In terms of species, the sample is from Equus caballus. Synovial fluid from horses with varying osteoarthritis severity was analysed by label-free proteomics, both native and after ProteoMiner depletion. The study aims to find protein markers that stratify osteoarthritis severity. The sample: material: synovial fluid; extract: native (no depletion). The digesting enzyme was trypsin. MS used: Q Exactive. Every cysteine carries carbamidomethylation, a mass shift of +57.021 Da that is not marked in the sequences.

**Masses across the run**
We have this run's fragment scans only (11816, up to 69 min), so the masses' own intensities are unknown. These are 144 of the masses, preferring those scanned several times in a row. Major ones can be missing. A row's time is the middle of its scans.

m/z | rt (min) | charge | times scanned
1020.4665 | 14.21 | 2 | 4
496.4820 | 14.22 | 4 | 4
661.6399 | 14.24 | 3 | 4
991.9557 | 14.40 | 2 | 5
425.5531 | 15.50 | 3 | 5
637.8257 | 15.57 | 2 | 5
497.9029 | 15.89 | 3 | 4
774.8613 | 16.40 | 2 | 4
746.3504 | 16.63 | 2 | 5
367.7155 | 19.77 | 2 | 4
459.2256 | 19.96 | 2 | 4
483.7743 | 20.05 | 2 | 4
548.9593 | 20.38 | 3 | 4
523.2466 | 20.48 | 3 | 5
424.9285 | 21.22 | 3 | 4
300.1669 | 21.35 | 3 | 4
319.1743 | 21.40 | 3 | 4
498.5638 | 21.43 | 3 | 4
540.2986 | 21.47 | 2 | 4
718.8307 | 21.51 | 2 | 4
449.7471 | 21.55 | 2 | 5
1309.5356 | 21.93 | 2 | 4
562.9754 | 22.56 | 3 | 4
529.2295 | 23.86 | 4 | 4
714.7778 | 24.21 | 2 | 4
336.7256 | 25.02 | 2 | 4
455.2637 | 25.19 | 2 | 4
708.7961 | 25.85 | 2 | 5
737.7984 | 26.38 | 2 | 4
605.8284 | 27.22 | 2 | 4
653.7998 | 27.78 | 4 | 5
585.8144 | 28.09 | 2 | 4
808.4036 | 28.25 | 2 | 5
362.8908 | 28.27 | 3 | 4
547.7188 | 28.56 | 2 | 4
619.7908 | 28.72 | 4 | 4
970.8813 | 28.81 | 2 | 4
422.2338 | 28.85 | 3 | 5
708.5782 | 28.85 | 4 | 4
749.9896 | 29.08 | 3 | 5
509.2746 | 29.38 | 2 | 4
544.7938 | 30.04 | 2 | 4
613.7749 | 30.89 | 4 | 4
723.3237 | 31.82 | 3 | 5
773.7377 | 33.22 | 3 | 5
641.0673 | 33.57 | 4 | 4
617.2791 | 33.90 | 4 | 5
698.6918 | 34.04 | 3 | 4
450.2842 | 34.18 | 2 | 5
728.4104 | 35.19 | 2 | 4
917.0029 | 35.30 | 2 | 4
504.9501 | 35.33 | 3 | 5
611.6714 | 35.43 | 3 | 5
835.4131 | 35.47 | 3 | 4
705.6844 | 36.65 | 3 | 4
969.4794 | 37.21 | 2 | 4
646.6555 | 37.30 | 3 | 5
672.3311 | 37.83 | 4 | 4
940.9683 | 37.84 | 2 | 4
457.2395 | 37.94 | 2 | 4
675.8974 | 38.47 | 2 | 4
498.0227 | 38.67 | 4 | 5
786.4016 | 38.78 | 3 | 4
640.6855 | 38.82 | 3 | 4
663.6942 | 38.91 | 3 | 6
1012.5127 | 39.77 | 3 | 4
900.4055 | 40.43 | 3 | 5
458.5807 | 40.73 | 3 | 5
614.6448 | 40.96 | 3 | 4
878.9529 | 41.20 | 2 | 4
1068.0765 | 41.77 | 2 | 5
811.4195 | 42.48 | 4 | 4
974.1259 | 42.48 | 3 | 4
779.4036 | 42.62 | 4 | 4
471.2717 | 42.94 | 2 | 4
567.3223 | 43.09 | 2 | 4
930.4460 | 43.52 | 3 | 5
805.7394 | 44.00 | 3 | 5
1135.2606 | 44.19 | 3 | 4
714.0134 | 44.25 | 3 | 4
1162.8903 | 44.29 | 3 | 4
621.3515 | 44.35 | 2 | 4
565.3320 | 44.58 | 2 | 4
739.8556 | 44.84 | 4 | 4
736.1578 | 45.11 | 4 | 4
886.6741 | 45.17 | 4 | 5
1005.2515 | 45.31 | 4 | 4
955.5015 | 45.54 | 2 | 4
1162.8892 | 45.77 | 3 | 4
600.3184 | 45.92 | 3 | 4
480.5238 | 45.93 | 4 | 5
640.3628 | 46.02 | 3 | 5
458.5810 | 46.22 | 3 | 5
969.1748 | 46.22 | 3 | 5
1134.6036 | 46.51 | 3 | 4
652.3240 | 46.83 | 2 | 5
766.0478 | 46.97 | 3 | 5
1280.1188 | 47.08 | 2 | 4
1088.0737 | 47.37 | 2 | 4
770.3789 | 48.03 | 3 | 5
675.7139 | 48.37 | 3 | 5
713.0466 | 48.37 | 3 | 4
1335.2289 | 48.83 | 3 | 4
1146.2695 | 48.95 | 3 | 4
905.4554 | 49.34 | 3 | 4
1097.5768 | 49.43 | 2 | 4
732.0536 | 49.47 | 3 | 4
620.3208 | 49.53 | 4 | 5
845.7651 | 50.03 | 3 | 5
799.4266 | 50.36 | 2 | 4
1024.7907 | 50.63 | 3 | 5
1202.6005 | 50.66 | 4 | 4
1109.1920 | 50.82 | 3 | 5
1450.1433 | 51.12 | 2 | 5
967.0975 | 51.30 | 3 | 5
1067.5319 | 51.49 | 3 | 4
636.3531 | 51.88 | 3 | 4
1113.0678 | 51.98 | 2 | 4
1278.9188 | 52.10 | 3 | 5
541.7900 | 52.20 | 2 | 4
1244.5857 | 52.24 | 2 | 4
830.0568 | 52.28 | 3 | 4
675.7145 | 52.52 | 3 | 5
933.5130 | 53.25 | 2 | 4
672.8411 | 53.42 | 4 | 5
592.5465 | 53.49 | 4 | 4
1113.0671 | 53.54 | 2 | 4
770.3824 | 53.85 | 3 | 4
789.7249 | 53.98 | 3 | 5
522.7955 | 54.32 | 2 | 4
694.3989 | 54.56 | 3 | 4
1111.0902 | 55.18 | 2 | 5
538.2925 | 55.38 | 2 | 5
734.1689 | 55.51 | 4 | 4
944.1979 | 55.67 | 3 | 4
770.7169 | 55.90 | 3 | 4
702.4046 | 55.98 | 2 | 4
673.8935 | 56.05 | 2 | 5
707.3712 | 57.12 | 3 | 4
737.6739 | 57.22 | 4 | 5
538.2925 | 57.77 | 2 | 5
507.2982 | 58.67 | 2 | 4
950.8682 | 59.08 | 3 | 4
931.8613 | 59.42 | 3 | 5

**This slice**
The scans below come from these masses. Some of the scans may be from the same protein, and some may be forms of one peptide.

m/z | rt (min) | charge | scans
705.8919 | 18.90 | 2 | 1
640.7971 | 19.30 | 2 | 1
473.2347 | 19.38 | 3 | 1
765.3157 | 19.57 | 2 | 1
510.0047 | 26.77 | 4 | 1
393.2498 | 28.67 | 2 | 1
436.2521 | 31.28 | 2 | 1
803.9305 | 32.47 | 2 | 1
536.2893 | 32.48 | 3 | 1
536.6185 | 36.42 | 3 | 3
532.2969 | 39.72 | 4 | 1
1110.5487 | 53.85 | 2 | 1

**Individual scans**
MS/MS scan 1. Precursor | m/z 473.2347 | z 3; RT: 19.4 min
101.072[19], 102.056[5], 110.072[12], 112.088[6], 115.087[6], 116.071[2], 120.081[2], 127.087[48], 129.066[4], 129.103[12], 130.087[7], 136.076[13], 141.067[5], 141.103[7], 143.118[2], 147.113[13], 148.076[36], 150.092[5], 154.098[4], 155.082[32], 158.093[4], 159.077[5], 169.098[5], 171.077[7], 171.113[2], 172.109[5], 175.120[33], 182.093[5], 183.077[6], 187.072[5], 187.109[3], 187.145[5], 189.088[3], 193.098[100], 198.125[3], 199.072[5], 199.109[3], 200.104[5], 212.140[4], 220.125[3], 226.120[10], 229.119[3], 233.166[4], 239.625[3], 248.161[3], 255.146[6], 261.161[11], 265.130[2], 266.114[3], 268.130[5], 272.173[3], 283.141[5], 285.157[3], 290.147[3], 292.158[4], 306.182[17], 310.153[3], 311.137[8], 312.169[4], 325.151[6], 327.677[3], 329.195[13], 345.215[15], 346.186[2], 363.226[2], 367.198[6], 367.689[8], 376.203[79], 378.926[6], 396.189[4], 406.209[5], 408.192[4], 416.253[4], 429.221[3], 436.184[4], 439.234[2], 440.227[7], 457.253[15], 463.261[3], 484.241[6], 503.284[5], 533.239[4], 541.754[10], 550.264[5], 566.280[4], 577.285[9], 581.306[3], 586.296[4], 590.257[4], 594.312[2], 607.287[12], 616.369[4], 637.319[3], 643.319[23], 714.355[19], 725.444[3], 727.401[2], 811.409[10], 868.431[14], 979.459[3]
Best match: GPP(+15.99)GPQGPAGEQGPR - moderate
Assigned peaks: 127.087 is a2, 175.120 is y1, 155.082 is b2, 643.319 is y6, 101.072 is Imm-Q, 714.355 is y7, 457.253 is y4, 868.431 is y9, 329.195 is y3, 607.287 is b7, 226.120 is int(GPA), 811.409 is y8, 440.227 is y4-NH3, 325.151 is b4, 255.146 is y2-NH3, 112.088 is Imm-R-NH3, 268.130 is b3, 102.056 is Imm-E, 406.209 is y8 2+, 283.141 is int(GPQ), 550.264 is b6, 312.169 is y3-NH3, 533.239 is b6-NH3, 590.257 is b7-NH3, 586.296 is y5, 158.093 is y1-NH3, 396.189 is int(P(+15.99)GPQ), 272.173 is y2, 979.459 is y10-NH3

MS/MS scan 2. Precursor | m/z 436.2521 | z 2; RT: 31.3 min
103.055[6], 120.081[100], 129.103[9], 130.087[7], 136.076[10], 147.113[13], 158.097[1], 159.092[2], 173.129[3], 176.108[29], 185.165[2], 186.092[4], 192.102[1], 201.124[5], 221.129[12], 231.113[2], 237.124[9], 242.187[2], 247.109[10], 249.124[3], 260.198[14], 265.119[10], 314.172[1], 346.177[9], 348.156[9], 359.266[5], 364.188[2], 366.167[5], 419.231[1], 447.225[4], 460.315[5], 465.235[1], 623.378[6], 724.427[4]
Best match: FTYTVLK - very high
Assigned peaks: 120.081 is Imm-F, 260.198 is y2, 147.113 is y1, 221.129 is a2, 136.076 is Imm-Y, 247.109 is int(TY-H2O), 265.119 is int(TY), 129.103 is y1-H2O, 346.177 is int(YTV-H2O), 348.156 is int(TYT-H2O), 237.124 is int(TY-CO), 130.087 is y1-NH3, 623.378 is y5, 366.167 is int(TYT), 460.315 is y4, 359.266 is y3, 201.124 is int(TV), 724.427 is y6, 249.124 is b2, 173.129 is int(TV-CO), 364.188 is int(YTV), 242.187 is y2-H2O, 231.113 is b2-H2O, 465.235 is int(TYTV)

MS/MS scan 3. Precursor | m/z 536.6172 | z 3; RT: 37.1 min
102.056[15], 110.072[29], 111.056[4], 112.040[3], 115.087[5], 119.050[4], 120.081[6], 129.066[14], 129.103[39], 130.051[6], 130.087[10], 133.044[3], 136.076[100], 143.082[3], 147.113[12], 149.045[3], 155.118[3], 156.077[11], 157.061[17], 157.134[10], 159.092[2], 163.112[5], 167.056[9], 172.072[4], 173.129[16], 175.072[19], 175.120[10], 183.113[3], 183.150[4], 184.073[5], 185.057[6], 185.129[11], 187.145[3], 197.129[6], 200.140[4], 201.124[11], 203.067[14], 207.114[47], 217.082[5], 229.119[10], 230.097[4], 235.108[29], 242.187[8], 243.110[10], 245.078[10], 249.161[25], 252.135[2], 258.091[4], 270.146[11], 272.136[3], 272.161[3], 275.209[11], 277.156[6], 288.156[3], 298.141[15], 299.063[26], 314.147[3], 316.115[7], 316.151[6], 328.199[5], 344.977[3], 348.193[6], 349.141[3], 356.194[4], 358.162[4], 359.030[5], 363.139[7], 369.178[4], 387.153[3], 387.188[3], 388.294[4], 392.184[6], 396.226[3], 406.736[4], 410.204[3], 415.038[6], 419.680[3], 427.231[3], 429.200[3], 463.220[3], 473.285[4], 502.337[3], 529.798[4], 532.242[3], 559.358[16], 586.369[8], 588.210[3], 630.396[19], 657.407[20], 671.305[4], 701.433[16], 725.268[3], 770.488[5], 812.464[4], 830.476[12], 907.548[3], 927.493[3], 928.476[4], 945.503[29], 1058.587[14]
Best match: N(+0.98)SIAYLDEAAGNLKK - very high
Assigned peaks: 136.076 is Imm-Y, 129.103 is y1-H2O, 945.503 is y9, 630.396 is y6, 175.072 is a2, 559.358 is y5, 701.433 is y7, 102.056 is Imm-E, 298.141 is b3-H2O, 203.067 is b2, 1058.587 is y10, 147.113 is y1, 830.476 is y8, 275.209 is y2, 243.110 is int(AGN), 130.087 is y1-NH3, 316.115 is int(DEA), 185.057 is b2-H2O, 392.184 is int(YLD), 348.193 is int(IAY), 316.151 is b3, 356.194 is int(AGNL), 358.162 is int(LDE), 388.294 is y3, 369.178 is b4-H2O, 928.476 is y9-NH3, 406.736 is y8-H2O 2+, 529.798 is y10 2+, 812.464 is y8-H2O, 387.153 is int(DEAA), 272.161 is int(SIA), 314.147 is int(AAGN), 502.337 is y4, 927.493 is y9-H2O, 387.188 is b4, 532.242 is b5-H2O, 429.200 is int(LDEA), 463.220 is int(AYLD), 288.156 is a3

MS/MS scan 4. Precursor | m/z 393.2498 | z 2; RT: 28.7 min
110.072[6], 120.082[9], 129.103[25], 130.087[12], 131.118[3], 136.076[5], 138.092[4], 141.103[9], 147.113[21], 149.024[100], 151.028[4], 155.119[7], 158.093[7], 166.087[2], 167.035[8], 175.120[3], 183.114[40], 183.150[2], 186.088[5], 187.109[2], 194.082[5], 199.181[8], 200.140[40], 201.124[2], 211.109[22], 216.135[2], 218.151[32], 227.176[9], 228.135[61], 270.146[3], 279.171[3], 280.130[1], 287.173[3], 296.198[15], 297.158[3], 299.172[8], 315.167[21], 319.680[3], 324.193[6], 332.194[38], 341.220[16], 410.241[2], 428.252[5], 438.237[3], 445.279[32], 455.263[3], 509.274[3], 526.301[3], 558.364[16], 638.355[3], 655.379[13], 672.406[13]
Best match: LNILNAK - very high
Assigned peaks: 228.135 is b2, 200.140 is a2, 332.194 is y3, 445.279 is y4, 218.151 is y2, 129.103 is y1-H2O, 211.109 is b2-NH3, 147.113 is y1, 315.167 is y3-NH3, 341.220 is b3, 558.364 is y5, 672.406 is y6, 655.379 is y6-NH3, 130.087 is y1-NH3, 227.176 is int(IL), 299.172 is int(LNA), 199.181 is int(IL-CO), 158.093 is int(NA-CO), 324.193 is b3-NH3, 186.088 is int(NA), 428.252 is y4-NH3, 455.263 is int(NILN), 201.124 is y2-NH3

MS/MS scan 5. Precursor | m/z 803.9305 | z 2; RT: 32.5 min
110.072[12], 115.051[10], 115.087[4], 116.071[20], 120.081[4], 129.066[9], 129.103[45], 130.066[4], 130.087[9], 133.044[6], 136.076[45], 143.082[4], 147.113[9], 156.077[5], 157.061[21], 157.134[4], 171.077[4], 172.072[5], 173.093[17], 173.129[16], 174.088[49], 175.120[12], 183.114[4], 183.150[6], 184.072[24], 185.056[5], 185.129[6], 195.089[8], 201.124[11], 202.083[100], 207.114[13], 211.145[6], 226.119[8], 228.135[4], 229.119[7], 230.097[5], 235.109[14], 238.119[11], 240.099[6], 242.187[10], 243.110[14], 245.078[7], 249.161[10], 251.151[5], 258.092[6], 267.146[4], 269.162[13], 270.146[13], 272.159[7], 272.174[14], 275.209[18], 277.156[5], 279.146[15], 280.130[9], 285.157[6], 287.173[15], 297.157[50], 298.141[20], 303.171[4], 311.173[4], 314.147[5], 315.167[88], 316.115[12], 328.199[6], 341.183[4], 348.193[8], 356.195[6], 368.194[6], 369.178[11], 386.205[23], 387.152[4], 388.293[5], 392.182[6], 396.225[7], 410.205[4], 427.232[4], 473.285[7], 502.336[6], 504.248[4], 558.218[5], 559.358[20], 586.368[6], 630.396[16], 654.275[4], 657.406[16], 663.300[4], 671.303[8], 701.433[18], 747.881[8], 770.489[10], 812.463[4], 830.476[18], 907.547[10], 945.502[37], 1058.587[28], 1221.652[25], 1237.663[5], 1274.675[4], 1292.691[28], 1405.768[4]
Compared with scan 3, this peptide measures about 0.98 Da lighter. Shared peaks include that scan's y3, y4, y5, y6, y7, y8, y9 and y10. Shifted by that mass: scan 3's b2 to 202.083, b3 to 315.167, b4 to 386.205.
Best match: NSIAYLDEAAGNLKK - very high
Assigned peaks: 202.083 is b2, 315.167 is b3, 297.157 is b3-H2O, 174.088 is a2, 136.076 is Imm-Y, 129.103 is y1-H2O, 945.502 is y9, 1292.691 is y12, 1058.587 is y10, 1221.652 is y11, 184.072 is b2-H2O, 386.205 is b4, 559.358 is y5, 298.141 is b3-NH3, 701.433 is y7, 275.209 is y2, 830.476 is y8, 173.129 is int(SI-CO), 630.396 is y6, 287.173 is a3, 243.110 is int(AGN), 235.109 is int(AY), 207.114 is int(AY-CO), 316.115 is int(DEA), 201.124 is int(SI), 369.178 is b4-NH3, 249.161 is int(YL-CO), 242.187 is int(LK), 147.113 is y1, 129.066 is int(AG), 130.087 is y1-NH3, 348.193 is int(IAY), 272.159 is int(SIA), 245.078 is int(DE), 229.119 is int(LD), 185.129 is int(IA), 356.195 is int(AGNL), 368.194 is b4-H2O, 392.182 is int(YLD), 285.157 is int(GNL), 502.336 is y4, 388.293 is y3, 277.156 is int(YL), 172.072 is int(GN), 314.147 is int(AAGN), 185.056 is b2-NH3, 143.082 is int(AA), 387.152 is int(DEAA), 157.134 is int(IA-CO), 183.114 is int(SI-H2O), 228.135 is int(NL), 1405.768 is y13, 1274.675 is y12-H2O, 115.087 is int(AA-CO), 812.463 is y8-H2O

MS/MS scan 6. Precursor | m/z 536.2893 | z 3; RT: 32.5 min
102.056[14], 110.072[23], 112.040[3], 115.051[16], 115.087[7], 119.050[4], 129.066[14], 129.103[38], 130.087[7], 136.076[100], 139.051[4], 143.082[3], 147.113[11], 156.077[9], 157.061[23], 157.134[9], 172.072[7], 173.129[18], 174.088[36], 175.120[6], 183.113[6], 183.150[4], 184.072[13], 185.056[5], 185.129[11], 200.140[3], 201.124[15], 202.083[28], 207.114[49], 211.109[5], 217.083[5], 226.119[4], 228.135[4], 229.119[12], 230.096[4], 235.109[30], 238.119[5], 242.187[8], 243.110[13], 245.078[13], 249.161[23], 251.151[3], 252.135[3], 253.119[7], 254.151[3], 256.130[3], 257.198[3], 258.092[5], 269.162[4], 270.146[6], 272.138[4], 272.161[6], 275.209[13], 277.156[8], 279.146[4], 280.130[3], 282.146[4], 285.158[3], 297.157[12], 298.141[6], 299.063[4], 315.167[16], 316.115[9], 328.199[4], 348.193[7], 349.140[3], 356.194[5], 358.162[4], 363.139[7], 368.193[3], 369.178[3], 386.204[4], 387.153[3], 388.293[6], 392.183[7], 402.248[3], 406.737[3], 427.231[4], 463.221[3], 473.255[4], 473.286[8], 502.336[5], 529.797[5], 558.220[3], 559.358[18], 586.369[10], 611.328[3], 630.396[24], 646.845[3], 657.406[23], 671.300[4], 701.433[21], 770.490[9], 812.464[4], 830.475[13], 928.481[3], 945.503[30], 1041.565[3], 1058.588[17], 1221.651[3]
The same neutral mass as scan 5, at another charge and at about the same time. The peaks in common include scan 5's y4, y5, y6, y7, y8, y9, y10 and y11.
Best match: NSIAYLDEAAGNLKK - very high
Assigned peaks: 136.076 is Imm-Y, 207.114 is int(AY-CO), 129.103 is y1-H2O, 174.088 is a2, 945.503 is y9, 235.109 is int(AY), 202.083 is b2, 630.396 is y6, 249.161 is int(YL-CO), 701.433 is y7, 173.129 is int(SI-CO), 559.358 is y5, 1058.588 is y10, 315.167 is b3, 201.124 is int(SI), 129.066 is int(AG), 102.056 is Imm-E, 184.072 is b2-H2O, 275.209 is y2, 243.110 is int(AGN), 830.475 is y8, 245.078 is int(DE), 297.157 is b3-H2O, 229.119 is int(LD), 147.113 is y1, 185.129 is int(IA), 316.115 is int(DEA), 157.134 is int(IA-CO), 242.187 is int(LK), 277.156 is int(YL), 130.087 is y1-NH3, 348.193 is int(IAY), 115.087 is int(AA-CO), 172.072 is int(GN), 392.183 is int(YLD), 388.293 is y3, 298.141 is b3-NH3, 183.113 is int(SI-H2O), 272.161 is int(SIA), 529.797 is y10 2+, 185.056 is b2-NH3, 217.083 is int(DE-CO), 356.194 is int(AGNL), 502.336 is y4, 386.204 is b4, 812.464 is y8-H2O, 358.162 is int(LDE), 473.255 is y9 2+, 228.135 is int(NL), 611.328 is y11 2+, 463.221 is int(AYLD), 1221.651 is y11, 406.737 is y8-H2O 2+, 254.151 is int(SIA-H2O), 646.845 is y12 2+, 200.140 is int(NL-CO), 368.193 is b4-H2O, 928.481 is y9-NH3, 1041.565 is y10-NH3, 369.178 is b4-NH3, 143.082 is int(AA), 285.158 is int(GNL), 257.198 is y2-H2O, 387.153 is int(DEAA)
Likely co-fragmented peptide: LPCSENHLALALNR/3 at m/z 536.62, with 175.120 is y1, 402.248 is y3, 473.286 is y4, 586.369 is y5, 657.406 is y6, 770.490 is y7

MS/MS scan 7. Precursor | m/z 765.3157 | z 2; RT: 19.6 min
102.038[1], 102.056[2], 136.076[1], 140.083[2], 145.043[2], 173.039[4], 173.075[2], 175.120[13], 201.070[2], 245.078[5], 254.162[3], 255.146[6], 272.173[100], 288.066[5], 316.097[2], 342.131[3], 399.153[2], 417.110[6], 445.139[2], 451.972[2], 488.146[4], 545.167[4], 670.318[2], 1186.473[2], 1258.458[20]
Best match: MSHGTYYECEPR - low
Assigned peaks: 272.173 is y2, 1258.458 is b10, 175.120 is y1, 255.146 is y2-NH3, 254.162 is y2-H2O, 201.070 is b2-H2O, 102.056 is Imm-E, 136.076 is Imm-Y

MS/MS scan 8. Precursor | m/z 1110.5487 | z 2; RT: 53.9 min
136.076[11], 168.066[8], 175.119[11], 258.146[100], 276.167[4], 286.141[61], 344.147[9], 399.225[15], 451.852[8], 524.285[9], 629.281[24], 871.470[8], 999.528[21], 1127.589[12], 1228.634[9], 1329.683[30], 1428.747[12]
Best match: GDILDDYVTTQGASLFTFTR - very high
Assigned peaks: 258.146 is a3, 286.141 is b3, 1329.683 is y12, 629.281 is b6, 999.528 is y9, 399.225 is b4, 1428.747 is y13, 1127.589 is y10, 136.076 is Imm-Y, 175.119 is y1, 1228.634 is y11, 344.147 is int(LDD), 524.285 is y4, 871.470 is y7, 276.167 is y2

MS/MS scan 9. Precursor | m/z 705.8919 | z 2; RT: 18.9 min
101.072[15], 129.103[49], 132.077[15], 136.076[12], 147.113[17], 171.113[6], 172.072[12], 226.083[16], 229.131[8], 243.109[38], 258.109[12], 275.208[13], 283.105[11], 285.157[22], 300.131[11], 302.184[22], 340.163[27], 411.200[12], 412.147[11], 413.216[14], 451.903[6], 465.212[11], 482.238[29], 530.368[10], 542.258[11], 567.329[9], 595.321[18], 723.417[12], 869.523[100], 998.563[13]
Best match: LGNQEPGGQAALKK - very high
Assigned peaks: 869.523 is y9, 129.103 is y1-H2O, 243.109 is int(GGQ), 482.238 is int(PGGQAA), 340.163 is int(PGGQ), 285.157 is b3, 147.113 is y1, 101.072 is Imm-Q, 413.216 is b4, 275.208 is y2, 998.563 is y10, 411.200 is int(PGGQA), 542.258 is b5, 300.131 is int(GNQ), 530.368 is y5, 171.113 is b2

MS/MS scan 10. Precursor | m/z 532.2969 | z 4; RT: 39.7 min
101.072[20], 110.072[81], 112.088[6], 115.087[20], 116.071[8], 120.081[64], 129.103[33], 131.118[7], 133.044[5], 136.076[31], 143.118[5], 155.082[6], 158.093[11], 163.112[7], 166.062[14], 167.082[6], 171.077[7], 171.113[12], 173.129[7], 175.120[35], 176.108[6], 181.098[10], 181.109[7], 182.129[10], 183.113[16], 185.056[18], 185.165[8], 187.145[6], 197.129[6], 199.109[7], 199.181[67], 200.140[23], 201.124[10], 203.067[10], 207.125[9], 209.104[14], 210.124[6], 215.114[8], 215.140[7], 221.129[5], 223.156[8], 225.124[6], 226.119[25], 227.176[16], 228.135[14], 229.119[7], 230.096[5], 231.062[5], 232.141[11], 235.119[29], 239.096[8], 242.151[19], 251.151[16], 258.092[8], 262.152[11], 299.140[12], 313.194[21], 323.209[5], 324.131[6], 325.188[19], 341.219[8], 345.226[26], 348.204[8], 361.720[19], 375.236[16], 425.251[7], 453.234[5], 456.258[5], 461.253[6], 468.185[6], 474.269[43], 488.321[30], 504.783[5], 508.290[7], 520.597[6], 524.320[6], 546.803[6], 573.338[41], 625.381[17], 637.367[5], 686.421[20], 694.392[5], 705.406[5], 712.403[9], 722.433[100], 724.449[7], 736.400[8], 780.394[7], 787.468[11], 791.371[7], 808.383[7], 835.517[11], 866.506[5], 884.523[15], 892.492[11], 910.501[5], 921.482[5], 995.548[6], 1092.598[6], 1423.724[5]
Best match: LLQVLHADSGPCLPHLLSR - very high
Assigned peaks: 722.433 is y6, 110.072 is Imm-H, 199.181 is a2, 175.120 is y1, 488.321 is y4, 313.194 is y5 2+, 101.072 is Imm-Q, 361.720 is y6 2+, 625.381 is y5, 375.236 is y3, 227.176 is b2, 262.152 is y2, 158.093 is y1-NH3, 835.517 is y7, 341.219 is int(LQV), 348.204 is int(LPH), 780.394 is y14 2+, 112.088 is Imm-R-NH3, 546.803 is y9 2+, 995.548 is y8, 324.131 is int(HAD), 520.597 is y14 3+, 1092.598 is y9, 133.044 is Imm-C(cam), 705.406 is y6-NH3
Likely co-fragmented peptide: KAPQVSTPTLVEIGR/3 at m/z 532.65, with 200.140 is b2, 232.141 is y2, 345.226 is y3, 425.251 is b4, 474.269 is y4, 524.320 is b5, 573.338 is y5, 686.421 is y6, 712.403 is b7, 787.468 is y7, 884.523 is y8, 910.501 is b9

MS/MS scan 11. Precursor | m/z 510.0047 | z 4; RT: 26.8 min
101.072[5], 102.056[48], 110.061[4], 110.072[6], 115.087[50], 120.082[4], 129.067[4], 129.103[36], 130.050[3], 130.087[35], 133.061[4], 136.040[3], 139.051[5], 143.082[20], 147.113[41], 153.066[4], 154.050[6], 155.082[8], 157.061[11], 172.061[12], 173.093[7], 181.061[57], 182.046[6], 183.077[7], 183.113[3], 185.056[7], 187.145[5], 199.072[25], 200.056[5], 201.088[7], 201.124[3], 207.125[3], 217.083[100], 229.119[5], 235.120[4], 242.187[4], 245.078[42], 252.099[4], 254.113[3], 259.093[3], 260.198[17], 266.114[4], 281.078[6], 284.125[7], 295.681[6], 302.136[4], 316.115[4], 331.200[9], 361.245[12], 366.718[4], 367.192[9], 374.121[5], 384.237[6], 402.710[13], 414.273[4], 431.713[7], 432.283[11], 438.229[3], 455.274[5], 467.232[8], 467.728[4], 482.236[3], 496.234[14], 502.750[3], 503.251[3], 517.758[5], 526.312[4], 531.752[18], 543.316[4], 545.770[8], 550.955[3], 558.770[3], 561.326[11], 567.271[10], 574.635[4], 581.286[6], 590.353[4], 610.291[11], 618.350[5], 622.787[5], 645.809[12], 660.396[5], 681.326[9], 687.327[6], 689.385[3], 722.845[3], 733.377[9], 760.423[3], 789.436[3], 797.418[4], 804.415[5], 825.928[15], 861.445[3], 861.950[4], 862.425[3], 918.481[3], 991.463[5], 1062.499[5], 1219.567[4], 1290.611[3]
Best match: DEAAGGLRPHDEEVEATLK - very high
Assigned peaks: 217.083 is a2, 102.056 is Imm-E, 245.078 is b2, 147.113 is y1, 129.103 is y1-H2O, 130.087 is y1-NH3, 260.198 is y2, 825.928 is y15 2+, 361.245 is y3, 432.283 is y4, 561.326 is y5, 284.125 is int(EAT-H2O), 384.237 is int(GGLR), 110.072 is Imm-H, 374.121 is int(DEE), 660.396 is y6, 302.136 is int(EAT), 797.418 is y14 2+, 543.316 is y5-H2O, 414.273 is y4-H2O, 316.115 is b3, 861.950 is y16 2+ isotope, 574.635 is y16 3+, 242.187 is y2-H2O, 789.436 is y7, 503.251 is b10 2+ isotope, 550.955 is y15 3+, 502.750 is b10 2+, 861.445 is y16 2+, 918.481 is y8

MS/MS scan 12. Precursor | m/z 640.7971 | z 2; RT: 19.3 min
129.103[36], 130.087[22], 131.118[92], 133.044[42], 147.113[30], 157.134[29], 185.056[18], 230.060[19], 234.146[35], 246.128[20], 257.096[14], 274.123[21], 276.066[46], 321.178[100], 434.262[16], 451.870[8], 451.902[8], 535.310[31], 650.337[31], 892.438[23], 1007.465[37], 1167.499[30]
Best match: ICENQDSISSK - very high
Assigned peaks: 321.178 is y3, 133.044 is Imm-C(cam), 1007.465 is y9, 129.103 is y1-H2O, 234.146 is y2, 1167.499 is y10, 147.113 is y1, 130.087 is y1-NH3, 274.123 is b2, 246.128 is a2, 434.262 is y4

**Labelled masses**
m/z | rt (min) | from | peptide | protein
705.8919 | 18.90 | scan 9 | LGNQEPGGQAALKK | SERPINF2
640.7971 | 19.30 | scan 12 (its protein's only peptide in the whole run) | ICENQDSISSK | ALB of Homo sapiens, a contaminant (rests on one peptide)
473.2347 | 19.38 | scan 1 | GPP(+15.99)GPQGPAGEQGPR (uncertain) | COL2A1, if the peptide is right
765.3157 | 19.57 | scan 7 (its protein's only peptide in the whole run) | MSHGTYYECEPR (uncertain) | CEBPE, if the peptide is right (rests on one peptide)
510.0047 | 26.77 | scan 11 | DEAAGGLRPHDEEVEATLK | COL2A1
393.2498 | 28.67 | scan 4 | LNILNAK | SERPIND1
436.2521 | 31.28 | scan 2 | FTYTVLK | COL2A1
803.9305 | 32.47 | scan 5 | NSIAYLDEAAGNLKK | COL2A1
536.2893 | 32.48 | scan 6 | NSIAYLDEAAGNLKK | COL2A1
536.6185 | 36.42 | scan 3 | N(+0.98)SIAYLDEAAGNLKK | COL2A1
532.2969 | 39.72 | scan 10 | LLQVLHADSGPCLPHLLSR | SERPINF2
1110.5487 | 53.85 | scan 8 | GDILDDYVTTQGASLFTFTR | PLG

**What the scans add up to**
- Scans 2, 3, 5, 6 and 11: 3 peptides of Collagen type II alpha 1 chain (COL2A1, A0A5F5PIB7). These scans cover residues 1284-1302, 1437-1451 and 1471-1477 of its 1529 residues. Scan 1 may belong here too.
- Scans 9 and 10: 2 peptides of Serpin family F member 2 (SERPINF2, A0A9L0TER8). These scans cover residues 116-129 and 196-214 of its 555 residues.